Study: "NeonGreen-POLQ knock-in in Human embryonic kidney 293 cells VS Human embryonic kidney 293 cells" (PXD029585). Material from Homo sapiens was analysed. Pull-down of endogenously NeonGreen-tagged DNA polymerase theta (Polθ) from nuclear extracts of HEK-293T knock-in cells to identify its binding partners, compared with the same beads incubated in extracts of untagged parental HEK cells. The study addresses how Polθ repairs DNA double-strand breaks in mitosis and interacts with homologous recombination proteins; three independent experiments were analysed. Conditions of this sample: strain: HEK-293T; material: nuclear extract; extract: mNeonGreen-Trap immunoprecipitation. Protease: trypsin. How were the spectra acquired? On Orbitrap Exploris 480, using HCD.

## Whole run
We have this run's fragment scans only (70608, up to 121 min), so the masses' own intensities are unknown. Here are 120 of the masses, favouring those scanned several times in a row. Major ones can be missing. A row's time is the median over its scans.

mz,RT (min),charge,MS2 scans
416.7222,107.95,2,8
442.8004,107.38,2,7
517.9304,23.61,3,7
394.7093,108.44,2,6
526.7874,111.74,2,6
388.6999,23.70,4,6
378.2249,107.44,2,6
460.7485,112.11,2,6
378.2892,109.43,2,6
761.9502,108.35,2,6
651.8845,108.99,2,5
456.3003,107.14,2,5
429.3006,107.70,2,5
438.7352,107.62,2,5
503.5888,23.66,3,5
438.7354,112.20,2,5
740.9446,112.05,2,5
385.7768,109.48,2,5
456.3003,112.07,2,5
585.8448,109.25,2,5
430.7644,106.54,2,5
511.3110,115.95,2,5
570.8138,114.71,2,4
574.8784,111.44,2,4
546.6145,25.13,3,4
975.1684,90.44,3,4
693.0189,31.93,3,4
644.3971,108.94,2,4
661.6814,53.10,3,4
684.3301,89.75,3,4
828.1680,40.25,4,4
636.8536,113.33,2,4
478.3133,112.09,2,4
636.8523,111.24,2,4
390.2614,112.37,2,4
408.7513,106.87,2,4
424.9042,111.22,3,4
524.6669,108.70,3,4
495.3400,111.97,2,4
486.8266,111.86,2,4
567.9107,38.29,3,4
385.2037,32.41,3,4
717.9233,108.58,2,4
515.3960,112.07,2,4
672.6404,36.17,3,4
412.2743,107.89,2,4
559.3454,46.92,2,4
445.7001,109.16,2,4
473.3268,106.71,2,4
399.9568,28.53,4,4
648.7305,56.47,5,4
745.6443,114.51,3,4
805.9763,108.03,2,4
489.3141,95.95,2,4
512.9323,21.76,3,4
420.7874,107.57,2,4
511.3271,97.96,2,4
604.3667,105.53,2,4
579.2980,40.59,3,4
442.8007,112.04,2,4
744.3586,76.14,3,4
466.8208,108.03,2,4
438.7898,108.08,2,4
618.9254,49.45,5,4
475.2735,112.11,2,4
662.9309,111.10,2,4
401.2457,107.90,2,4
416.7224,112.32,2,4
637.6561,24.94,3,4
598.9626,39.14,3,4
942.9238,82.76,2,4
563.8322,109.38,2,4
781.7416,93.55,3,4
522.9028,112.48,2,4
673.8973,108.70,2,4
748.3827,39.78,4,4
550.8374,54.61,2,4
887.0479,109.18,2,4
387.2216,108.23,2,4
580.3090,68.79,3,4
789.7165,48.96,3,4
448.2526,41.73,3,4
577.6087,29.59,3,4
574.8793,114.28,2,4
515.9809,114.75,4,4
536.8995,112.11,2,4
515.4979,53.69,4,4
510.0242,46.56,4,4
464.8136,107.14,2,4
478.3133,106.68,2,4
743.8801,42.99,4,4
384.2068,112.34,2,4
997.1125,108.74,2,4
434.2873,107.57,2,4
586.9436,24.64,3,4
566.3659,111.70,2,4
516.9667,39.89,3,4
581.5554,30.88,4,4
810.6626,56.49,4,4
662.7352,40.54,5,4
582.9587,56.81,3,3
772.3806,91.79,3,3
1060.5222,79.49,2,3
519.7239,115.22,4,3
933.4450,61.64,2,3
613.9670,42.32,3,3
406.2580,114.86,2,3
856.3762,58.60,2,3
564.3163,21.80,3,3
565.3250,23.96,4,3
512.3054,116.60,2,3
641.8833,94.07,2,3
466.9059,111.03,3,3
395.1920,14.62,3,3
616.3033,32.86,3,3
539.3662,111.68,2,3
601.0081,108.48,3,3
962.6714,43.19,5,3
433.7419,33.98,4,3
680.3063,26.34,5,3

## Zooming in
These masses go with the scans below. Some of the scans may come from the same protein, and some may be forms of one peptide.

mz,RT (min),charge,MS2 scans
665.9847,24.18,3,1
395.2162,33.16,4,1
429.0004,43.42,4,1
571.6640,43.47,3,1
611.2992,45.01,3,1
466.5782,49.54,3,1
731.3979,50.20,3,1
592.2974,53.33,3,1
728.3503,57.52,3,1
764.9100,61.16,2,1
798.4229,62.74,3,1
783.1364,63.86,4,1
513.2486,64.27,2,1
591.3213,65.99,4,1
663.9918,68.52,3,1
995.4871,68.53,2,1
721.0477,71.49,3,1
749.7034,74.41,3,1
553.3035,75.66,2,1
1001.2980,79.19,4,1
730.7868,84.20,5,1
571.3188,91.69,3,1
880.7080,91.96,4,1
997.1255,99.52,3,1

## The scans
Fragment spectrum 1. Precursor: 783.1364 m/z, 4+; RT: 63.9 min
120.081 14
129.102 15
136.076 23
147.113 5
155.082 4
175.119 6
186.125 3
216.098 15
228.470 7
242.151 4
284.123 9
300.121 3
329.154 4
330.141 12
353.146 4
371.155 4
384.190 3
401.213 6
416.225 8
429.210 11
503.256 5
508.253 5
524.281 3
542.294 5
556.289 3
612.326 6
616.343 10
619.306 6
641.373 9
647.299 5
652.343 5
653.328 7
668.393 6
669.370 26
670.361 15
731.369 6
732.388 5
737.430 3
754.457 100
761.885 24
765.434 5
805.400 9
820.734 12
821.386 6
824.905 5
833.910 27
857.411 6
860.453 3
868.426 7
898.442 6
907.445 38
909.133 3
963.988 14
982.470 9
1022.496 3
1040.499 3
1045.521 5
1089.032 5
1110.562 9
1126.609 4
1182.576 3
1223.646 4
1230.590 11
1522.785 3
Annotation:
175.12,y1 +R
416.23,y4 +PGS
503.26,y5 +S
616.34,y6 +L
731.37,y7 +D
868.43,y8 +H
982.47,y9 +N
1110.56,y10 +K
1223.65,y11 +I
612.33,y11^2+
761.89,y14^2+ +PSD
508.25,y14^3+
805.40,y15^2+ +S
833.91,y16^2+ +G
907.45,y17^2+ +F
963.99,y18^2+ +L
1045.52,y19^2+ +Y
1089.03,y20^2+ +S
1230.59,y23^2+ +PGE
820.73,y23^3+
216.10,b2 +TN
330.14,b3 +N
429.21,b4 +V
542.29,b5 +L
1040.50,b10
824.91,y16-H2O^2+
898.44,y17-H2O^2+
524.28,b5-H2O
652.34,b6-H2O
653.33,b6-NH3
1022.50,b10-H2O
401.21,a4
155.08,int(PG)
242.15,int(LQ)
284.12,int(PGE)
300.12,int(PSD)
371.16,int(PGES)
647.30,int(PGESYL)
120.08,immonium F
136.08,immonium Y
Sequence: TNNVLQPGESYLFGSPSDIKNHDLSPGSR
Conf.: 99%
Other contenders: none
Protein: DNA polymerase theta (POLQ, O75417)

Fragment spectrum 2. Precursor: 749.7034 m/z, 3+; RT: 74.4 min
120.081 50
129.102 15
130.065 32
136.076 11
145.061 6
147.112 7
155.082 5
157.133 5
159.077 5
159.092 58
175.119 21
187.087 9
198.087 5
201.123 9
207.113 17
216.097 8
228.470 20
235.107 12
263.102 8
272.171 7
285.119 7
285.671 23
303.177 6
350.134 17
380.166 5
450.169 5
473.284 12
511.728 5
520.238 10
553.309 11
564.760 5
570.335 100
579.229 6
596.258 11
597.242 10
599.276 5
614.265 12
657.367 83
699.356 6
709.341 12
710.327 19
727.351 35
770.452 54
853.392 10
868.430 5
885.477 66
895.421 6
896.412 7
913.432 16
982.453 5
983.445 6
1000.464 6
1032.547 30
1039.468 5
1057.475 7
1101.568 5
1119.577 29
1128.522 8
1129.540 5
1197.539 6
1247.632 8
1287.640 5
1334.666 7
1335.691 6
Annotation:
175.12,y1 +R
303.18,y2 +Q
473.28,y4 +GL
570.34,y5 +P
285.67,y5^2+
657.37,y6 +S
770.45,y7 +L
885.48,y8 +D
1032.55,y9 +F
1119.58,y10 +S
1247.63,y12 +GA
1334.67,y13 +S
380.17,b3 +QNH
614.27,b5 +SF
727.35,b6 +I
913.43,b7 +W
1000.46,b8 +S
1057.48,b9 +G
1128.52,b10 +A
564.76,b10^2+
553.31,y5-NH3
1101.57,y10-H2O
450.17,b4-NH3
596.26,b5-H2O
597.24,b5-NH3
709.34,b6-H2O
710.33,b6-NH3
895.42,b7-H2O
896.41,b7-NH3
982.45,b8-H2O
983.45,b8-NH3
1039.47,b9-H2O
520.24,b9-H2O^2+
1197.54,b11-H2O
599.28,b11-H2O^2+
699.36,a6
145.06,int(SG)
155.08,int(PG)
159.08,int(AS)
198.09,int(SGA-H2O)
201.12,int(LS)
207.11,int(SF-CO)
216.10,int(SGA)
235.11,int(SF)
263.10,int(FD)
350.13,int(SFD)
120.08,immonium F
159.09,immonium W
Sequence: QNHSFIWSGASFDLSPGLQR
Conf.: 99%
Other contenders: none
Protein: DNA polymerase theta (POLQ, O75417)

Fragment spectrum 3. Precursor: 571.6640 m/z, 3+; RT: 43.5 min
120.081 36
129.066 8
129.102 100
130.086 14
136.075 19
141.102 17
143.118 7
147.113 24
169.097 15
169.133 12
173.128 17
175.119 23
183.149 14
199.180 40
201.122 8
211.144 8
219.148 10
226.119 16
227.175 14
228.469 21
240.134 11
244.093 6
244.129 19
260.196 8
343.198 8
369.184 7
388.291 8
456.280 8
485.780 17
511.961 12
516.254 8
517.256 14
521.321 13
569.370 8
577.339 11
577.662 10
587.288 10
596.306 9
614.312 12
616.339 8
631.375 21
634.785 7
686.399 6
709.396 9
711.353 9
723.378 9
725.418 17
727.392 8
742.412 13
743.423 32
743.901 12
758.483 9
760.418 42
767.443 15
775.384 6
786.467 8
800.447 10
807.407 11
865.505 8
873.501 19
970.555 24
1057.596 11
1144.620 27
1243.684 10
Annotation:
147.11,y1 +K
260.20,y2 +L
388.29,y3 +K
631.38,y5 +NE
760.42,y6 +E
873.50,y7 +L
970.56,y8 +P
485.78,y8^2+
1144.62,y10 +SS
1243.68,y11 +V
686.40,y12^2+ +K
743.90,y13^2+ +D
800.45,y14^2+ +L
227.18,b2 +IL
743.42,b7
727.39,b13^2+
129.10,y1-H2O
130.09,y1-NH3
742.41,y6-H2O
725.42,b7-H2O
199.18,a2
343.20,int(DKV)
456.28,int(LDKV)
Sequence: ILDKVSSPLENEKLK
Conf.: 99%
Other contenders: none
Protein: DNA polymerase theta (POLQ, O75417)

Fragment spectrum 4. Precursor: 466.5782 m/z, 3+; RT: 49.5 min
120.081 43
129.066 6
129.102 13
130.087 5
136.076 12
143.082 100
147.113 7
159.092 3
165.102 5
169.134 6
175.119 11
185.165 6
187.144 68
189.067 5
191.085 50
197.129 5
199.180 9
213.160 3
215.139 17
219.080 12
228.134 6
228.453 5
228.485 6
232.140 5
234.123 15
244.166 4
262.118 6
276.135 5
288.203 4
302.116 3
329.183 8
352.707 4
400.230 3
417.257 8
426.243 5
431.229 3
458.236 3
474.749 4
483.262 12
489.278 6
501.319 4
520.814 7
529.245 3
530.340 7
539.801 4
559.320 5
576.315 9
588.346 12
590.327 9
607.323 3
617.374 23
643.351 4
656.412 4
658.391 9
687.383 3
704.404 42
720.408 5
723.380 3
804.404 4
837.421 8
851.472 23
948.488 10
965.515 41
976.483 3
Annotation:
147.11,y1 +K
417.26,y3 +NR
530.34,y4 +L
617.37,y5 +S
704.40,y6 +S
352.71,y6^2+
851.47,y7 +F
426.24,y7^2+
965.52,y8 +N
483.26,y8^2+
539.80,y9^2+ +I
590.33,y10^2+ +T
219.08,b2 +SM
129.10,y1-H2O
130.09,y1-NH3
400.23,y3-NH3
687.38,y6-NH3
948.49,y8-NH3
474.75,y8-NH3^2+
302.12,b3-H2O
529.25,b5-H2O
191.09,a2
187.14,int(TI-CO)
197.13,int(TI-H2O)
215.14,int(TI)
228.13,int(IN)
234.12,int(NF-CO)
262.12,int(NF)
329.18,int(TIN)
120.08,immonium F
Sequence: SMTINFSSLNRK
Conf.: 99%
Other contenders: none
Protein: DNA polymerase theta (POLQ, O75417)

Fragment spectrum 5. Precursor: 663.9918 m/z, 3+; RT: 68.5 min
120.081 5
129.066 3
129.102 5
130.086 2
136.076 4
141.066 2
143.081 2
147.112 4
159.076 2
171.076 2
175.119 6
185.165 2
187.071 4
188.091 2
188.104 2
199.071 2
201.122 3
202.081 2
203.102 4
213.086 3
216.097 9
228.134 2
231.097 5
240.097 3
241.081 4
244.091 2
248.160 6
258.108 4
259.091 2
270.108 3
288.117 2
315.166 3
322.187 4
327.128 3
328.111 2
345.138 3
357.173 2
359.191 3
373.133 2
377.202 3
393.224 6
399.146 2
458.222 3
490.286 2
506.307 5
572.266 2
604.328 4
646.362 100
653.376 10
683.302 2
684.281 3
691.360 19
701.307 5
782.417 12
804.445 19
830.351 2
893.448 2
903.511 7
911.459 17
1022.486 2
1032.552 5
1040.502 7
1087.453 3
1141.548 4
Annotation:
147.11,y1 +K
248.16,y2 +T
377.20,y3 +E
490.29,y4 +L
604.33,y5 +N
691.36,y6 +S
804.45,y7 +I
903.51,y8 +V
1032.55,y9 +E
216.10,b2 +NT
345.14,b3 +E
458.22,b4 +L
572.27,b5 +N
701.31,b6 +E
830.35,b7 +E
1087.45,b9 +QE
129.10,y1-H2O
130.09,y1-NH3
359.19,y3-H2O
199.07,b2-NH3
327.13,b3-H2O
328.11,b3-NH3
683.30,b6-H2O
684.28,b6-NH3
188.10,a2
315.17,int(ISN)
357.17,int(ELN)
373.13,int(NEE)
Sequence: NTELNEEQEVISNLETK
Conf.: 99%
Other contenders: none
Protein: DNA polymerase theta (POLQ, O75417)
Apparently also in the isolation window: ADTEEEFLAFR [z=2] - y1 175.12, b2 187.07, b3 288.12, y2 322.19, y3 393.22, y4 506.31, y5 653.38, y6 782.42, y7 911.46, y8 1040.50, y9 1141.55

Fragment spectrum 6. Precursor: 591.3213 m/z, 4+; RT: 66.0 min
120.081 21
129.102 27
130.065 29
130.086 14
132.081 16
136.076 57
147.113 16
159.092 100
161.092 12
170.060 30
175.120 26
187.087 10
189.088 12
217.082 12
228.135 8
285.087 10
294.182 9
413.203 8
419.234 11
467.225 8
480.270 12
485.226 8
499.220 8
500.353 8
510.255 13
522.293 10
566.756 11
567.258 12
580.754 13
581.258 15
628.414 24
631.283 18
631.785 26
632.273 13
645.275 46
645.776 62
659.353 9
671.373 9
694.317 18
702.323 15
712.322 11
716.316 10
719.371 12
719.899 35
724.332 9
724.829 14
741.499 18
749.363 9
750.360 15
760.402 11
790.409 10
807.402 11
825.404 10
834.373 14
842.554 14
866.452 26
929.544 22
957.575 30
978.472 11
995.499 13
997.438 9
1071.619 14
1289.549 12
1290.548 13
Annotation:
175.12,y1 +R
929.54,y8
671.37,y12^2+
719.90,y13^2+ +P
480.27,y13^3+
467.23,b4
712.32,b7 +SAS
825.40,b8 +L
413.20,b8^2+
694.32,b7-H2O
807.40,b8-H2O
Sequence: HSEISASLVPPSLDPSLTLKDR
Conf.: 90%
Other contenders: none
Protein: DNA polymerase theta (POLQ, O75417)

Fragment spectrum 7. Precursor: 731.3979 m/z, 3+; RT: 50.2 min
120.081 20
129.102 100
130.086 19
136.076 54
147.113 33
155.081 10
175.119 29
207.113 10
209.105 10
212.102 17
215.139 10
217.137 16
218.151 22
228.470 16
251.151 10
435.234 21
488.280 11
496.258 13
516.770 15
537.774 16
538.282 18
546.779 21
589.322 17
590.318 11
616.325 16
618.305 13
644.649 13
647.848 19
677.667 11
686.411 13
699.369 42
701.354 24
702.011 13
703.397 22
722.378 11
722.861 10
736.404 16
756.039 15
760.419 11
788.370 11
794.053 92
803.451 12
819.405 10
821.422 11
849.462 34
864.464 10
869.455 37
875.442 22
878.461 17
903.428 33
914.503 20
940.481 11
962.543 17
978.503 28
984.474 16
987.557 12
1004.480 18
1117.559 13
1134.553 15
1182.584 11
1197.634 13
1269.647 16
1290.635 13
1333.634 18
Annotation:
147.11,y1 +K
703.40,y7
760.42,y8 +G
987.56,y10 +VQ
209.11,b2 +AH
496.26,b9^2+
546.78,b10^2+ +T
129.10,y1-H2O
130.09,y1-NH3
537.77,b10-H2O^2+
736.40,b14-H2O^2+
Sequence: AHAERQAINTIVQGSAADIVK
Conf.: 90%
Other contenders: none
Protein: DNA polymerase theta (POLQ, O75417)
Apparently also in the isolation window: KSEIEYYAM(ox)LAK [z=2] - y2 218.15, b8 984.47, y8 1004.48, y9 1117.56, y11 1333.63

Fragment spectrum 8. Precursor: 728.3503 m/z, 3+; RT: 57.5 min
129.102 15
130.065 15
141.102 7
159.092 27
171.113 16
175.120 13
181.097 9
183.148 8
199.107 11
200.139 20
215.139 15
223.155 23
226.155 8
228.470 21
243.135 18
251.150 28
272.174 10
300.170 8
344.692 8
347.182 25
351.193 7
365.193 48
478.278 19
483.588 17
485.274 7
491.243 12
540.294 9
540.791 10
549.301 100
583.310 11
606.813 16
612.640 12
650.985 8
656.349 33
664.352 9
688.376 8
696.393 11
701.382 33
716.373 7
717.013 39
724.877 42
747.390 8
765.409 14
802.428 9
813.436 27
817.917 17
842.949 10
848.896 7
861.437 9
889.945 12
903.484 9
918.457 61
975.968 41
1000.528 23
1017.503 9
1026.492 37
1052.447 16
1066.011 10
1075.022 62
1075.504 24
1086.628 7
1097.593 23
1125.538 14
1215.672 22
Annotation:
175.12,y1 +R
272.17,y2 +P
1017.50,y9
848.90,y15^2+
243.14,b2 +IE
1026.49,y18-H2O^2+
215.14,a2
Sequence: IEMLENNANHDETSSLLPR
Conf.: 90%
Other contenders: none
Protein: DNA polymerase theta (POLQ, O75417)
Apparently also in the isolation window: KPLPDHVSIVEPKDEILPTTPISEQK [z=4] - b2 226.16, b6 688.38, y6 701.38, y7 802.43, y8 903.48, y9 1000.53, b10 1086.63, b11 1215.67

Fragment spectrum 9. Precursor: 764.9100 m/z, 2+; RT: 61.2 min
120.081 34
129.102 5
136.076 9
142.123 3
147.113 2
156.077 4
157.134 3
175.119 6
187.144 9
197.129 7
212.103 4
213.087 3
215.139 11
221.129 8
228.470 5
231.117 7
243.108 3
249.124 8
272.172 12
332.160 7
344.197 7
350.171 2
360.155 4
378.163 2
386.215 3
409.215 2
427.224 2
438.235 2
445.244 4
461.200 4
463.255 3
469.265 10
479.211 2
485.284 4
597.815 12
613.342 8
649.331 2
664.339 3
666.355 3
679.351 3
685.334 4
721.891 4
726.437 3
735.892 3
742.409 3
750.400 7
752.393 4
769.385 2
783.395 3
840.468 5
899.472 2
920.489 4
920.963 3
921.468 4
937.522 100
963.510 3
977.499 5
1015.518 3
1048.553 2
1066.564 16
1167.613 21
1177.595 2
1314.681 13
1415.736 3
Annotation:
175.12,y1 +R
272.17,y2 +P
485.28,y4 +NV
613.34,y5 +Q
840.47,y7 +NI
937.52,y8 +P
469.27,y8^2+
1066.56,y9 +E
1167.61,y10 +T
1314.68,y11 +F
1415.74,y12 +T
215.14,b2 +IT
463.26,b4 +FT
920.49,y8-NH3
1048.55,y9-H2O
649.33,y11-NH3^2+
197.13,b2-H2O
344.20,b3-H2O
445.24,b4-H2O
187.14,a2
212.10,int(PN)
221.13,int(TF-CO)
243.11,int(QN)
249.12,int(TF)
332.16,int(TFT-H2O)
350.17,int(TFT)
360.16,int(FTE-H2O)
378.16,int(FTE)
479.21,int(TFTE)
666.36,int(PNIQNV)
120.08,immonium F
Sequence: ITFTEPNIQNVPR
Conf.: 99%
Other contenders: none
Protein: DNA polymerase theta (POLQ, O75417)

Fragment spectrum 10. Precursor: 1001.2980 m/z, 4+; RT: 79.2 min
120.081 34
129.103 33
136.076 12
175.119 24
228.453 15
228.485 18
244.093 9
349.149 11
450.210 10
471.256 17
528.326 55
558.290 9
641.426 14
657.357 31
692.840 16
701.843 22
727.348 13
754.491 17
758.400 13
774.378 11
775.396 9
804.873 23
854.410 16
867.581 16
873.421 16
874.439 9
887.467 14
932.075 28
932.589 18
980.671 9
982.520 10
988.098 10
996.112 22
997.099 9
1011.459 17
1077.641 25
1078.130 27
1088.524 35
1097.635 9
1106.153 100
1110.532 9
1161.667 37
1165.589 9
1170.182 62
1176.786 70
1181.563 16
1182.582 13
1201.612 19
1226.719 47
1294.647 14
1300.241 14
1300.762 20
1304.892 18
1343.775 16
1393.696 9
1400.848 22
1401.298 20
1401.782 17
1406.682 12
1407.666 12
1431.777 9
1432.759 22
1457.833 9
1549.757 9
Annotation:
175.12,y1 +R
528.33,y4 +PQK
754.49,y6 +LI
867.58,y7 +L
980.67,y8 +I
1176.79,y10 +PV
1304.89,y11 +K
932.08,y16^2+
996.11,y17^2+ +Q
1077.64,y18^2+ +Y
1106.15,y19^2+ +G
1170.18,y20^2+ +Q
1226.72,y21^2+ +L
1300.24,y22^2+ +F
1343.78,y23^2+ +S
471.26,b4
558.29,b5 +S
657.36,b6 +V
758.40,b7 +T
873.42,b8 +D
1088.52,b10 +SQ
1201.61,b11 +L
701.84,b13^2+ +NS
1549.76,b14 +F
1097.64,y19-NH3^2+
1161.67,y20-NH3^2+
692.84,b13-H2O^2+
244.09,int(NE)
349.15,int(NSF)
120.08,immonium F
136.08,immonium Y
Sequence: KNEVSVTDSQLNSFLQGYQTQETVKPVILLIPQKR isolated at M+1
Conf.: 98%
Other contenders: none
Protein: DNA polymerase theta (POLQ, O75417)

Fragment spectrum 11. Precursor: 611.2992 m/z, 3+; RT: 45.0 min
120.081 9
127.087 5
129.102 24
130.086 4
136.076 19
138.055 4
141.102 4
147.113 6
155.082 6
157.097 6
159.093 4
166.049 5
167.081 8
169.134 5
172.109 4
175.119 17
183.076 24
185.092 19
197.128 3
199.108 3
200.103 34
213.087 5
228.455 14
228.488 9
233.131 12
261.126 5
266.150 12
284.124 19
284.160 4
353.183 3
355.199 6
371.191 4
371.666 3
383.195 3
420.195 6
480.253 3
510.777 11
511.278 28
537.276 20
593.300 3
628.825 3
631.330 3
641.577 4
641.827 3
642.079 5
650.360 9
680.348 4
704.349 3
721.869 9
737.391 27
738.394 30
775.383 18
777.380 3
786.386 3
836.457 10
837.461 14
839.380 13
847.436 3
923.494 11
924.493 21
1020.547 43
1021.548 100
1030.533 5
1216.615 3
Annotation:
147.11,y1 +K
1030.53,y9
1216.62,y11 +SV
721.87,y13^2+ +PE
786.39,y14^2+ +E
261.13,b2 +M(ox)I
129.10,y1-H2O
130.09,y1-NH3
777.38,y14-H2O^2+
197.13,b2-CH4SO
233.13,a2
Sequence: M(ox)IEPESVGDDLRQQAK
Conf.: 90%
Other contenders: none
Protein: DNA polymerase theta (POLQ, O75417)

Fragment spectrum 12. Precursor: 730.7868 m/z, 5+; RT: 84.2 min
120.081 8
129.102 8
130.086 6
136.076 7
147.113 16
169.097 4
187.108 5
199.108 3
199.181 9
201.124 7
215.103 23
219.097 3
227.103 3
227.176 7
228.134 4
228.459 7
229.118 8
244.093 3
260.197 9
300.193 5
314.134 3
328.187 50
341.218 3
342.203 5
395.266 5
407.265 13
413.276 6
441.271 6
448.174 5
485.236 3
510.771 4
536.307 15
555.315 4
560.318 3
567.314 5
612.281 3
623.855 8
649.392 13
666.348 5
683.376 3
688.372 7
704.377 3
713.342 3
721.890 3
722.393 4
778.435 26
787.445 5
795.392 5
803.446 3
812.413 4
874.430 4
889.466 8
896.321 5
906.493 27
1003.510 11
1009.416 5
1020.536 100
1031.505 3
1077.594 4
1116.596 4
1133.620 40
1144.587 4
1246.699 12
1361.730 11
Annotation:
147.11,y1 +K
1077.59,y9
803.45,y21^3+
129.10,y1-H2O
130.09,y1-NH3
1246.70,y22-NH3^2+
896.32,b9-NH3
448.17,b9-H2O^2+
1009.42,b10-NH3
612.28,b12-NH3^2+
120.08,immonium F
Sequence: QSSDSHGVDILTPESPIFHSPILLEENGLFLKK isolated at M+2
Conf.: 50%
Other contenders: anything else - 50%
Protein: DNA polymerase theta (POLQ, O75417), if the peptide is right

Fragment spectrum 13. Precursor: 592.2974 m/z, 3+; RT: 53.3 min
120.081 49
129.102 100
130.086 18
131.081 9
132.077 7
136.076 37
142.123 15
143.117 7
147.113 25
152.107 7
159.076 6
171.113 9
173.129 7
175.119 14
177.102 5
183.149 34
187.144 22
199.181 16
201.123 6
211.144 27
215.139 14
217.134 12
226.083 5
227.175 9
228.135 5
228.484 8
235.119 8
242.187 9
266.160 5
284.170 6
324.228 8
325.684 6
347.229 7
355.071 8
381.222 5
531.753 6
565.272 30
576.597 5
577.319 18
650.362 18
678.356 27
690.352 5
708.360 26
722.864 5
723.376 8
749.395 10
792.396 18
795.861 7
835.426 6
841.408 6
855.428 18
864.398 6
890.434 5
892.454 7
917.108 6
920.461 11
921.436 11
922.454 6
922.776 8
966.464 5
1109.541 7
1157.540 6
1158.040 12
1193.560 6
Annotation:
147.11,y1 +K
347.23,y3 +TV
577.32,y5 +TE
708.36,y6 +M
855.43,y7 +F
565.27,b5
678.36,b6 +I
792.40,b7 +N
920.46,b8 +Q
129.10,y1-H2O
130.09,y1-NH3
690.35,y6-H2O
966.46,y8-NH3
835.43,y14-H2O^2+
650.36,a6
120.08,immonium F
136.08,immonium Y
Sequence: SRYTGINQFMTETVK
Conf.: 99%
Other contenders: none
Protein: DNA polymerase theta (POLQ, O75417)

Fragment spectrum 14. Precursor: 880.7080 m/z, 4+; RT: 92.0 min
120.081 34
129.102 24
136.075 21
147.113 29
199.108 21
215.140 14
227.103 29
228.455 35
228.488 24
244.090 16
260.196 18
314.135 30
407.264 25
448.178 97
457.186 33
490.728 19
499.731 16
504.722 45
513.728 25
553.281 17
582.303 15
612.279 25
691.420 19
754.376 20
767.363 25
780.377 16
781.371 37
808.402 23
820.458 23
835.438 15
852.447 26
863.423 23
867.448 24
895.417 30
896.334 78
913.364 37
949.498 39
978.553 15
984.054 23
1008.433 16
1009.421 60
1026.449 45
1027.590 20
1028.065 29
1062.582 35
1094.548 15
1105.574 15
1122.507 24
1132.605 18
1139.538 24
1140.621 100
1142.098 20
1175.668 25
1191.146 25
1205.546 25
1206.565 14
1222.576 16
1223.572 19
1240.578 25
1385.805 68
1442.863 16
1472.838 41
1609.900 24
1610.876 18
Annotation:
147.11,y1 +K
260.20,y2 +L
407.26,y3 +F
691.42,y6 +NGL
820.46,y7 +E
949.50,y8 +E
1062.58,y9 +L
1175.67,y10 +L
1385.81,y12 +PI
1472.84,y13 +S
1609.90,y14 +H
984.05,y17^2+ +PIF
1140.62,y20^2+ +PES
1191.15,y21^2+ +T
913.36,b9
457.19,b9^2+
1026.45,b10 +I
513.73,b10^2+
1139.54,b11 +L
1240.58,b12 +T
129.10,y1-H2O
896.33,b9-NH3
448.18,b9-H2O^2+
1008.43,b10-H2O
1009.42,b10-NH3
504.72,b10-H2O^2+
1122.51,b11-NH3
1222.58,b12-H2O
612.28,b12-NH3^2+
199.11,int(TP)
215.14,int(LT)
227.10,int(PE)
314.14,int(PES)
582.30,int(PIFHS)
120.08,immonium F
1223.57,b12-H2O iso1
Sequence: QSSDSHGVDILTPESPIFHSPILLEENGLFLK
Conf.: 99%
Other contenders: none
Protein: DNA polymerase theta (POLQ, O75417)

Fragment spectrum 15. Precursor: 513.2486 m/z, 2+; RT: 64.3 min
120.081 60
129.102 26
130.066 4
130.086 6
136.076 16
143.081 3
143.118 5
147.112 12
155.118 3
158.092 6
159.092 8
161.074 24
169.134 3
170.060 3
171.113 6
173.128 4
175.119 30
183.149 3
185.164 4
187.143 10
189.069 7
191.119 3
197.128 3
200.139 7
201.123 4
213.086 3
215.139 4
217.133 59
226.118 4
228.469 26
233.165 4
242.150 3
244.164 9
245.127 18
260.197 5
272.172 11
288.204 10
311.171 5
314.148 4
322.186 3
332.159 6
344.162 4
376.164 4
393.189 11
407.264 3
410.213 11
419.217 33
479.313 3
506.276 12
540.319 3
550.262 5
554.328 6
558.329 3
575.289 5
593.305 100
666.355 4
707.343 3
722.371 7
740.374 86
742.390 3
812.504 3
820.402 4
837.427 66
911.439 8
Annotation:
175.12,y1 +R
393.19,y3 +SM
506.28,y4 +I
593.31,y5 +S
740.37,y6 +F
837.43,y7 +P
419.22,y7^2+
189.07,b2 +GM
158.09,y1-NH3
376.16,y3-NH3
245.13,y4-NH3^2+
575.29,y5-H2O
722.37,y6-H2O
820.40,y7-NH3
410.21,y7-H2O^2+
161.07,a2
173.13,int(SI-CO)
201.12,int(SI)
314.15,int(PFS-H2O)
332.16,int(PFS)
120.08,immonium F
Sequence: GMPFSISMR
Conf.: 99%
Other contenders: none
Protein: DNA polymerase theta (POLQ, O75417)

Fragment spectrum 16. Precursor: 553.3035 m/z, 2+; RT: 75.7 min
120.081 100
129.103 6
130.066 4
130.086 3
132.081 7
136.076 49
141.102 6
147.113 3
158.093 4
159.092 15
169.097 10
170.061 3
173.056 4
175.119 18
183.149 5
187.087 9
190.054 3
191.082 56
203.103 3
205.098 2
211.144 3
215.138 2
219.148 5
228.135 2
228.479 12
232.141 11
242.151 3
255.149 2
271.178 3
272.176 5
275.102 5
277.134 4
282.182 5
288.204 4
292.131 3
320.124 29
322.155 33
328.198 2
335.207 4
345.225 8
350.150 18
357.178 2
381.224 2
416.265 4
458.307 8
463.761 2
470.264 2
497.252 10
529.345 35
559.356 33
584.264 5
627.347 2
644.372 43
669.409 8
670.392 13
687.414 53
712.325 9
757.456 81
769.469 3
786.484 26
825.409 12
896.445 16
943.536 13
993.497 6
Annotation:
175.12,y1 +R
232.14,y2 +G
345.23,y3 +L
458.31,y4 +I
559.36,y5 +T
687.41,y6 +Q
786.48,y7 +V
173.06,b2 +DG
320.12,b3 +F
158.09,y1-NH3
328.20,y3-NH3
271.18,y5-H2O^2+
669.41,y6-H2O
670.39,y6-NH3
335.21,y6-H2O^2+
292.13,a3
120.08,immonium F
Sequence: DGFVQTILGR
Conf.: 99%
Other contenders: none
Protein: DNA polymerase theta (POLQ, O75417)

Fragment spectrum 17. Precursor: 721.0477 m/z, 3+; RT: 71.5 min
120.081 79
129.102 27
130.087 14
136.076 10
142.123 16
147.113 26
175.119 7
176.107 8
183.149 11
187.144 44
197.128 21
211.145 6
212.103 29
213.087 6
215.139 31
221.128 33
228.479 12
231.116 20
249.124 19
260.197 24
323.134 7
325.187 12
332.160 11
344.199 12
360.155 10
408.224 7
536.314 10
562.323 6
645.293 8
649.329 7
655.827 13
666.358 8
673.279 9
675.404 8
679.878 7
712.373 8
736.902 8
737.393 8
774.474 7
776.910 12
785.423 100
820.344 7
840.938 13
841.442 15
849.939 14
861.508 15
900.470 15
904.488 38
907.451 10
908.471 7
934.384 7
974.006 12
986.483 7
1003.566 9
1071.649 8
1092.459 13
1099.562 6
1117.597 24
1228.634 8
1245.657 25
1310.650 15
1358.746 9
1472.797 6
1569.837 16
Relative to scan 9, this peptide measures about 632.32 Da heavier. Recurring here: that scan's b2. Moved by the same mass: scan 9's y2 to 904.49 (y7 here), y4 to 1117.60 (y9 here), y5 to 1245.66 (y10 here), y7 to 1472.80 (y12 here), y8 to 1569.84 (y13 here).
Annotation:
147.11,y1 +K
260.20,y2 +I
536.31,y4 +FE
904.49,y7 +PRD
1003.57,y8 +V
1117.60,y9 +N
1245.66,y10 +Q
1358.75,y11 +I
679.88,y11^2+
1472.80,y12 +N
736.90,y12^2+
1569.84,y13 +P
785.42,y13^2+
849.94,y14^2+ +E
900.47,y15^2+ +T
974.01,y16^2+ +F
215.14,b2 +IT
129.10,y1-H2O
130.09,y1-NH3
1228.63,y10-NH3
776.91,y13-NH3^2+
840.94,y14-H2O^2+
197.13,b2-H2O
344.20,b3-H2O
187.14,a2
212.10,int(PN)
221.13,int(TF-CO)
249.12,int(TF)
325.19,int(PNI)
666.36,int(PNIQNV)
120.08,immonium F
841.44,y14-H2O^2+ iso1
Sequence: ITFTEPNIQNVPRDFEIK
Conf.: 99%
Other contenders: none
Protein: DNA polymerase theta (POLQ, O75417)
Apparently also in the isolation window: REEEEFNTGPLSVLTQSVK [z=3] - y5 562.32, b5 673.28, y6 675.40, y7 774.47, b6 820.34, y8 861.51, b7 934.38, b9 1092.46

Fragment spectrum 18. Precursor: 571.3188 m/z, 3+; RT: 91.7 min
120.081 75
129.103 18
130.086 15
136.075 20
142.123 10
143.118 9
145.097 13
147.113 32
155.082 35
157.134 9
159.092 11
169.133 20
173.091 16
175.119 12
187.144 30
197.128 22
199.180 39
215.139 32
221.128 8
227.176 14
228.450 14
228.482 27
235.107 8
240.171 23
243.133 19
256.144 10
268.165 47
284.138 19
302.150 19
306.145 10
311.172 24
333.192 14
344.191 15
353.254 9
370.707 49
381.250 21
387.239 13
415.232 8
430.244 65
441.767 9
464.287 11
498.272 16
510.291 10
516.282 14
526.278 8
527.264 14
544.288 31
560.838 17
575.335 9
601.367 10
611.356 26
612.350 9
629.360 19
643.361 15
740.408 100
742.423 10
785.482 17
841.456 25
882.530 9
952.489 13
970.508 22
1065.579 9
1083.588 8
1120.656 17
Annotation:
147.11,y1 +K
333.19,y2 +W
430.24,y3 +P
544.29,y4 +N
643.36,y5 +V
740.41,y6 +P
370.71,y6^2+
841.46,y7 +T
970.51,y8 +E
1083.59,y9 +L
215.14,b2 +LT
516.28,b5 +FPG
629.36,b6 +I
129.10,y1-H2O
130.09,y1-NH3
526.28,y4-H2O
527.26,y4-NH3
952.49,y8-H2O
1065.58,y9-H2O
197.13,b2-H2O
498.27,b5-H2O
611.36,b6-H2O
187.14,a2
601.37,a6
155.08,int(PG)
199.18,int(IL-CO)
227.18,int(IL)
243.13,int(LE)
256.14,int(PW-CO)
268.17,int(PGI)
284.14,int(PW)
302.15,int(FPG)
311.17,int(PVN)
381.25,int(PGIL)
415.23,int(FPGI)
510.29,int(PGILE)
120.08,immonium F
159.09,immonium W
Sequence: LTFPGILETPVNPWK
Conf.: 99%
Other contenders: none
Protein: DNA polymerase theta (POLQ, O75417)

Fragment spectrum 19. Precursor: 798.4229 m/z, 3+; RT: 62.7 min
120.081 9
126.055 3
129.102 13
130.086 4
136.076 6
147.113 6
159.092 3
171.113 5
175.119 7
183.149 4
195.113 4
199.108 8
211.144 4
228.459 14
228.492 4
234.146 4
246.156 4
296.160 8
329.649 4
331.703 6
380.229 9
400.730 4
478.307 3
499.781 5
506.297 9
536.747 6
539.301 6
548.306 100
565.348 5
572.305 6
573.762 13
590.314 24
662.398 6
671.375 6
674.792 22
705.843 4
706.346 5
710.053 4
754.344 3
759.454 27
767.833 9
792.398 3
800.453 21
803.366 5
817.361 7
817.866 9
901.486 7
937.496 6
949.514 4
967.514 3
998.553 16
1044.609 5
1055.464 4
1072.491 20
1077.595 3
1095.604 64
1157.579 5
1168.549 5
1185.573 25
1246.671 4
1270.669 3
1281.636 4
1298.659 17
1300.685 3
Annotation:
147.11,y1 +K
234.15,y2 +S
590.31,y6
800.45,y8 +PI
400.73,y8^2+
998.55,y10 +PT
499.78,y10^2+
1095.60,y11 +P
548.31,y11^2+
572.31,b5
671.38,b6 +V
1072.49,b10
536.75,b10^2+
1185.57,b11 +L
1298.66,b12 +I
129.10,y1-H2O
130.09,y1-NH3
1077.60,y11-H2O
539.30,y11-H2O^2+
1055.46,b10-NH3
1168.55,b11-NH3
1281.64,b12-NH3
1157.58,a11
1270.67,a12
171.11,int(GL)
183.15,int(IP-CO)
195.11,int(PP)
199.11,int(PT)
211.14,int(IP)
296.16,int(PPT)
506.30,int(PPTPI)
Sequence: KESNIVDDNGLIPPTPIPTSASK
Conf.: 99%
Other contenders: none
Protein: DNA polymerase theta (POLQ, O75417)

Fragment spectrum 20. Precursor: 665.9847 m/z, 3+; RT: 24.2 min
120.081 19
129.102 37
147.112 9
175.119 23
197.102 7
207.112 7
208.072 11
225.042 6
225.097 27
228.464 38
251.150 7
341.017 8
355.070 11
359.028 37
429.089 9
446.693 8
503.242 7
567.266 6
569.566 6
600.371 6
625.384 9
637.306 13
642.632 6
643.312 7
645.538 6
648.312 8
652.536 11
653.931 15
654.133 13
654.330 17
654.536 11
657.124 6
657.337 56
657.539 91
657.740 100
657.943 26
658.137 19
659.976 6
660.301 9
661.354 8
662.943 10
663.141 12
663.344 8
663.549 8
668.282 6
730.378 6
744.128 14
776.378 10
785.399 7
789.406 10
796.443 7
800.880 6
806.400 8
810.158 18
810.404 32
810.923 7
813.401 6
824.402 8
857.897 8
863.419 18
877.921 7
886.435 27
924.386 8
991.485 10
Annotation:
175.12,y1 +R
661.35,y6
776.38,y7 +D
863.42,y8 +S
991.49,y9 +Q
886.44,y16^2+
225.10,b2 +SH
446.69,b8^2+
503.24,b9^2+ +L
567.27,b10^2+ +Q
877.92,y16-NH3^2+
197.10,a2
659.98,precursor-H2O^3+
660.30,precursor-NH3^3+
Sequence: SHGHREGMLQSDQTGLSR
Conf.: 90%
Other contenders: none
Protein: DNA polymerase theta (POLQ, O75417)

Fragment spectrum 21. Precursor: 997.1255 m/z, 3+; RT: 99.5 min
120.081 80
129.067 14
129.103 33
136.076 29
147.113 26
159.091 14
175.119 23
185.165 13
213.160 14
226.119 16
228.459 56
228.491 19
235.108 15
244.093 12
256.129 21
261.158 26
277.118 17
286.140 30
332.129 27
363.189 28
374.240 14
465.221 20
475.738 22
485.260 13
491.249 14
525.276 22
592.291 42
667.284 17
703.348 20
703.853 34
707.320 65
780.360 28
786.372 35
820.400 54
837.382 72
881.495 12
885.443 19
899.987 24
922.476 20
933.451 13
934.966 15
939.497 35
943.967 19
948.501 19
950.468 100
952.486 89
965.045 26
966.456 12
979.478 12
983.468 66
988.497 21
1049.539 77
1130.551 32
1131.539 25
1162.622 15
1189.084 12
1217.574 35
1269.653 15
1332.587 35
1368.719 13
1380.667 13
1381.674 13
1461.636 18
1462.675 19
Annotation:
147.11,y1 +K
363.19,y3 +SE
491.25,y4 +Q
592.29,y5 +T
707.32,y6 +D
820.40,y7 +L
983.47,y8 +Y
1130.55,y9 +F
1217.57,y10 +S
1332.59,y11 +D
1461.64,y12 +E
465.22,b4
667.28,b6 +SD
780.36,b7 +L
837.38,b8 +G
950.47,b9 +L
475.74,b9^2+
1049.54,b10 +V
525.28,b10^2+
1162.62,b11 +L
1380.67,b13 +CD
129.10,y1-H2O
966.46,y8-NH3
933.45,b9-NH3
922.48,a9
185.17,int(LV-CO)
213.16,int(LV)
235.11,int(SF)
277.12,int(FE)
286.14,int(DLG)
332.13,int(LCD)
120.08,immonium F
136.08,immonium Y
1381.67,b13 iso1
Sequence: NNHVSDLGLVLCDFEDSFYLDTQSEK isolated at M+1
Conf.: 99%
Other contenders: none
Protein: DNA polymerase theta (POLQ, O75417)

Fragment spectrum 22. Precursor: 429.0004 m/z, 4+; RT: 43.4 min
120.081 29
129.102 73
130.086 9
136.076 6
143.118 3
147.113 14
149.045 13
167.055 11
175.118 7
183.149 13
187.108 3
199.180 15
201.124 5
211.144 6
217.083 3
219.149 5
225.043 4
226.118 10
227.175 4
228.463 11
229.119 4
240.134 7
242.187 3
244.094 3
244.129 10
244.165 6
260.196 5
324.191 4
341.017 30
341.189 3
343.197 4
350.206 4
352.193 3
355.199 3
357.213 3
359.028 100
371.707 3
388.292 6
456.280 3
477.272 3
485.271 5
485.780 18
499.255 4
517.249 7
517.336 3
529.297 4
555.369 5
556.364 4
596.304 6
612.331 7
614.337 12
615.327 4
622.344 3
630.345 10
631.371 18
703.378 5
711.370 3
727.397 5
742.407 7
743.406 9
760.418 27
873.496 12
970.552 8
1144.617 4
Same neutral mass as scan 3, in a different charge state and at about the same time. The peaks in common include that scan's y2, y3, y5, y6, y7, y8, y8^2+ and y10.
Annotation:
147.11,y1 +K
260.20,y2 +L
388.29,y3 +K
517.34,y4 +E
631.37,y5 +N
760.42,y6 +E
873.50,y7 +L
970.55,y8 +P
485.78,y8^2+
324.19,y8^3+
529.30,y9^2+ +S
1144.62,y10 +S
622.34,y11^2+ +V
227.18,b2 +IL
727.40,b13^2+
485.27,b13^3+
129.10,y1-H2O
130.09,y1-NH3
242.19,y2-H2O
742.41,y6-H2O
371.71,y6-H2O^2+
477.27,y8-NH3^2+
199.18,a2
343.20,int(DKV)
357.21,int(LDK)
456.28,int(LDKV)
711.37,int(PLENEK)
Sequence: ILDKVSSPLENEKLK
Conf.: 99%
Other contenders: none
Protein: DNA polymerase theta (POLQ, O75417)

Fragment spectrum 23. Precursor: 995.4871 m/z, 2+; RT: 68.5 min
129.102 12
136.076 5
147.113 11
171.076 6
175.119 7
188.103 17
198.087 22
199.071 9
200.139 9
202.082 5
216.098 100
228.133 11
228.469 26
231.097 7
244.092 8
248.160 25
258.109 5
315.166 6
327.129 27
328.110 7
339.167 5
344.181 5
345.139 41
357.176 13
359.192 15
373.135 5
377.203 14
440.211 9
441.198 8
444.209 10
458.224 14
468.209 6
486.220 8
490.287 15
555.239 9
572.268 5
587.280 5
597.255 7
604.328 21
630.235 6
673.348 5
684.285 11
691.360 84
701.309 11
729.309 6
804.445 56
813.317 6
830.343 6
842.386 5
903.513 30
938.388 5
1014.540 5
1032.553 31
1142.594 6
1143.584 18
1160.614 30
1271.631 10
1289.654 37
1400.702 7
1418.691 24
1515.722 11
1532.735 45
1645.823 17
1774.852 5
Same neutral mass as scan 5, in a different charge state and at about the same time. Shared peaks include that scan's y2, y3, y4, y5, y6, y7, y8 and y9.
Annotation:
147.11,y1 +K
248.16,y2 +T
377.20,y3 +E
490.29,y4 +L
604.33,y5 +N
691.36,y6 +S
804.45,y7 +I
903.51,y8 +V
1032.55,y9 +E
1160.61,y10 +Q
1289.65,y11 +E
1418.69,y12 +E
1532.74,y13 +N
1645.82,y14 +L
1774.85,y15 +E
216.10,b2 +NT
345.14,b3 +E
458.22,b4 +L
572.27,b5 +N
701.31,b6 +E
129.10,y1-H2O
359.19,y3-H2O
673.35,y6-H2O
1014.54,y9-H2O
1142.59,y10-H2O
1143.58,y10-NH3
1515.72,y13-NH3
198.09,b2-H2O
199.07,b2-NH3
327.13,b3-H2O
328.11,b3-NH3
440.21,b4-H2O
441.20,b4-NH3
555.24,b5-NH3
684.29,b6-NH3
813.32,b7-NH3
188.10,a2
200.14,int(LN-CO)
202.08,int(SN)
228.13,int(LN)
231.10,int(TE)
244.09,int(NE)
258.11,int(EQ)
315.17,int(ISN)
339.17,int(ELN-H2O)
344.18,int(TEL)
357.18,int(ELN)
373.14,int(NEE)
444.21,int(SNLE)
486.22,int(ELNE)
Sequence: NTELNEEQEVISNLETK
Conf.: 99%
Other contenders: none
Protein: DNA polymerase theta (POLQ, O75417)

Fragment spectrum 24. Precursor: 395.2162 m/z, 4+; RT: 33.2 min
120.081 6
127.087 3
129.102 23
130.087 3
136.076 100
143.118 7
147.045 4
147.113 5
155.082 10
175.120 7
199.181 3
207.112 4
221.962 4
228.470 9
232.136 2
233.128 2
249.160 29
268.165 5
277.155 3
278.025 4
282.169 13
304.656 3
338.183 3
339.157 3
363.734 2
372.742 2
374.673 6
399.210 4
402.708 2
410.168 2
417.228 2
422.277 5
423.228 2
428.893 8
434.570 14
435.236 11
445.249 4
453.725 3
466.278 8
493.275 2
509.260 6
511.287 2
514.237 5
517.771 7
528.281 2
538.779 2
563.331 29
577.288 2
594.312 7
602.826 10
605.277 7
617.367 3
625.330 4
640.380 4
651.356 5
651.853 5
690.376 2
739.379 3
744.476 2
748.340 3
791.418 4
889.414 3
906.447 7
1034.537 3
Annotation:
147.11,y1 +K
466.28,y3 +YR
563.33,y4 +P
282.17,y4^2+
791.42,y6 +NN
906.45,y7 +D
453.73,y7^2+
1034.54,y8 +K
517.77,y8^2+
602.83,y10^2+ +GI
651.36,y11^2+ +P
434.57,y11^3+
277.16,b2 +YL
129.10,y1-H2O
130.09,y1-NH3
889.41,y7-NH3
509.26,y8-NH3^2+
594.31,y10-NH3^2+
249.16,a2
127.09,int(PG-CO)
155.08,int(PG)
268.17,int(LPG)
417.23,int(PYR)
511.29,int(PGIKD)
625.33,int(PGIKDN)
136.08,immonium Y
651.85,y11^2+ iso1
Sequence: YLPGIKDNNPYRK
Conf.: 99%
Other contenders: none
Protein: DNA polymerase theta (POLQ, O75417)

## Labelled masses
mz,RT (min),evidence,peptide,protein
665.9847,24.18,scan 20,SHGHREGMLQSDQTGLSR,POLQ
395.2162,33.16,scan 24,YLPGIKDNNPYRK,POLQ
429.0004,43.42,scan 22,ILDKVSSPLENEKLK,POLQ
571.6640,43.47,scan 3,ILDKVSSPLENEKLK,POLQ
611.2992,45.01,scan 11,M(ox)IEPESVGDDLRQQAK,POLQ
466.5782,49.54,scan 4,SMTINFSSLNRK,POLQ
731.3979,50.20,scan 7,AHAERQAINTIVQGSAADIVK,POLQ
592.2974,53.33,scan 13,SRYTGINQFMTETVK,POLQ
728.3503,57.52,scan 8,IEMLENNANHDETSSLLPR,POLQ
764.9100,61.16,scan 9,ITFTEPNIQNVPR,POLQ
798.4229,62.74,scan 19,KESNIVDDNGLIPPTPIPTSASK,POLQ
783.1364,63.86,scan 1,TNNVLQPGESYLFGSPSDIKNHDLSPGSR,POLQ
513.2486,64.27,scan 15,GMPFSISMR,POLQ
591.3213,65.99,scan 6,HSEISASLVPPSLDPSLTLKDR,POLQ
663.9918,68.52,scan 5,NTELNEEQEVISNLETK,POLQ
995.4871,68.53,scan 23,NTELNEEQEVISNLETK,POLQ
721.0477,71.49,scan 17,ITFTEPNIQNVPRDFEIK,POLQ
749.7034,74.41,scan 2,QNHSFIWSGASFDLSPGLQR,POLQ
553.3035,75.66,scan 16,DGFVQTILGR,POLQ
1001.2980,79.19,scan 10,KNEVSVTDSQLNSFLQGYQTQETVKPVILLIPQKR isolated at M+1,POLQ
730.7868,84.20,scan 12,QSSDSHGVDILTPESPIFHSPILLEENGLFLKK isolated at M+2 (uncertain),"POLQ, if the peptide is right"
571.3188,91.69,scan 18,LTFPGILETPVNPWK,POLQ
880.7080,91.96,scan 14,QSSDSHGVDILTPESPIFHSPILLEENGLFLK,POLQ
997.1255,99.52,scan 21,NNHVSDLGLVLCDFEDSFYLDTQSEK isolated at M+1,POLQ

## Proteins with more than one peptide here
- Scans 1, 2, 3, 4, 5, 6, 7, 8, 9, 10, 11, 13, 14, 15, 16, 17, 18, 19, 20, 21, 22, 23 and 24: 21 peptides of DNA polymerase theta (POLQ, O75417). These scans cover residues 1305-1330, 1400-1466, 1625-1688, 1705-1790, 1923-1944, 2242-2259, 2307-2315, 2368-2383, 2418-2432, 2437-2446, 2449-2482 and 2501-2518 of its 2590 residues. Scan 12 may belong here too.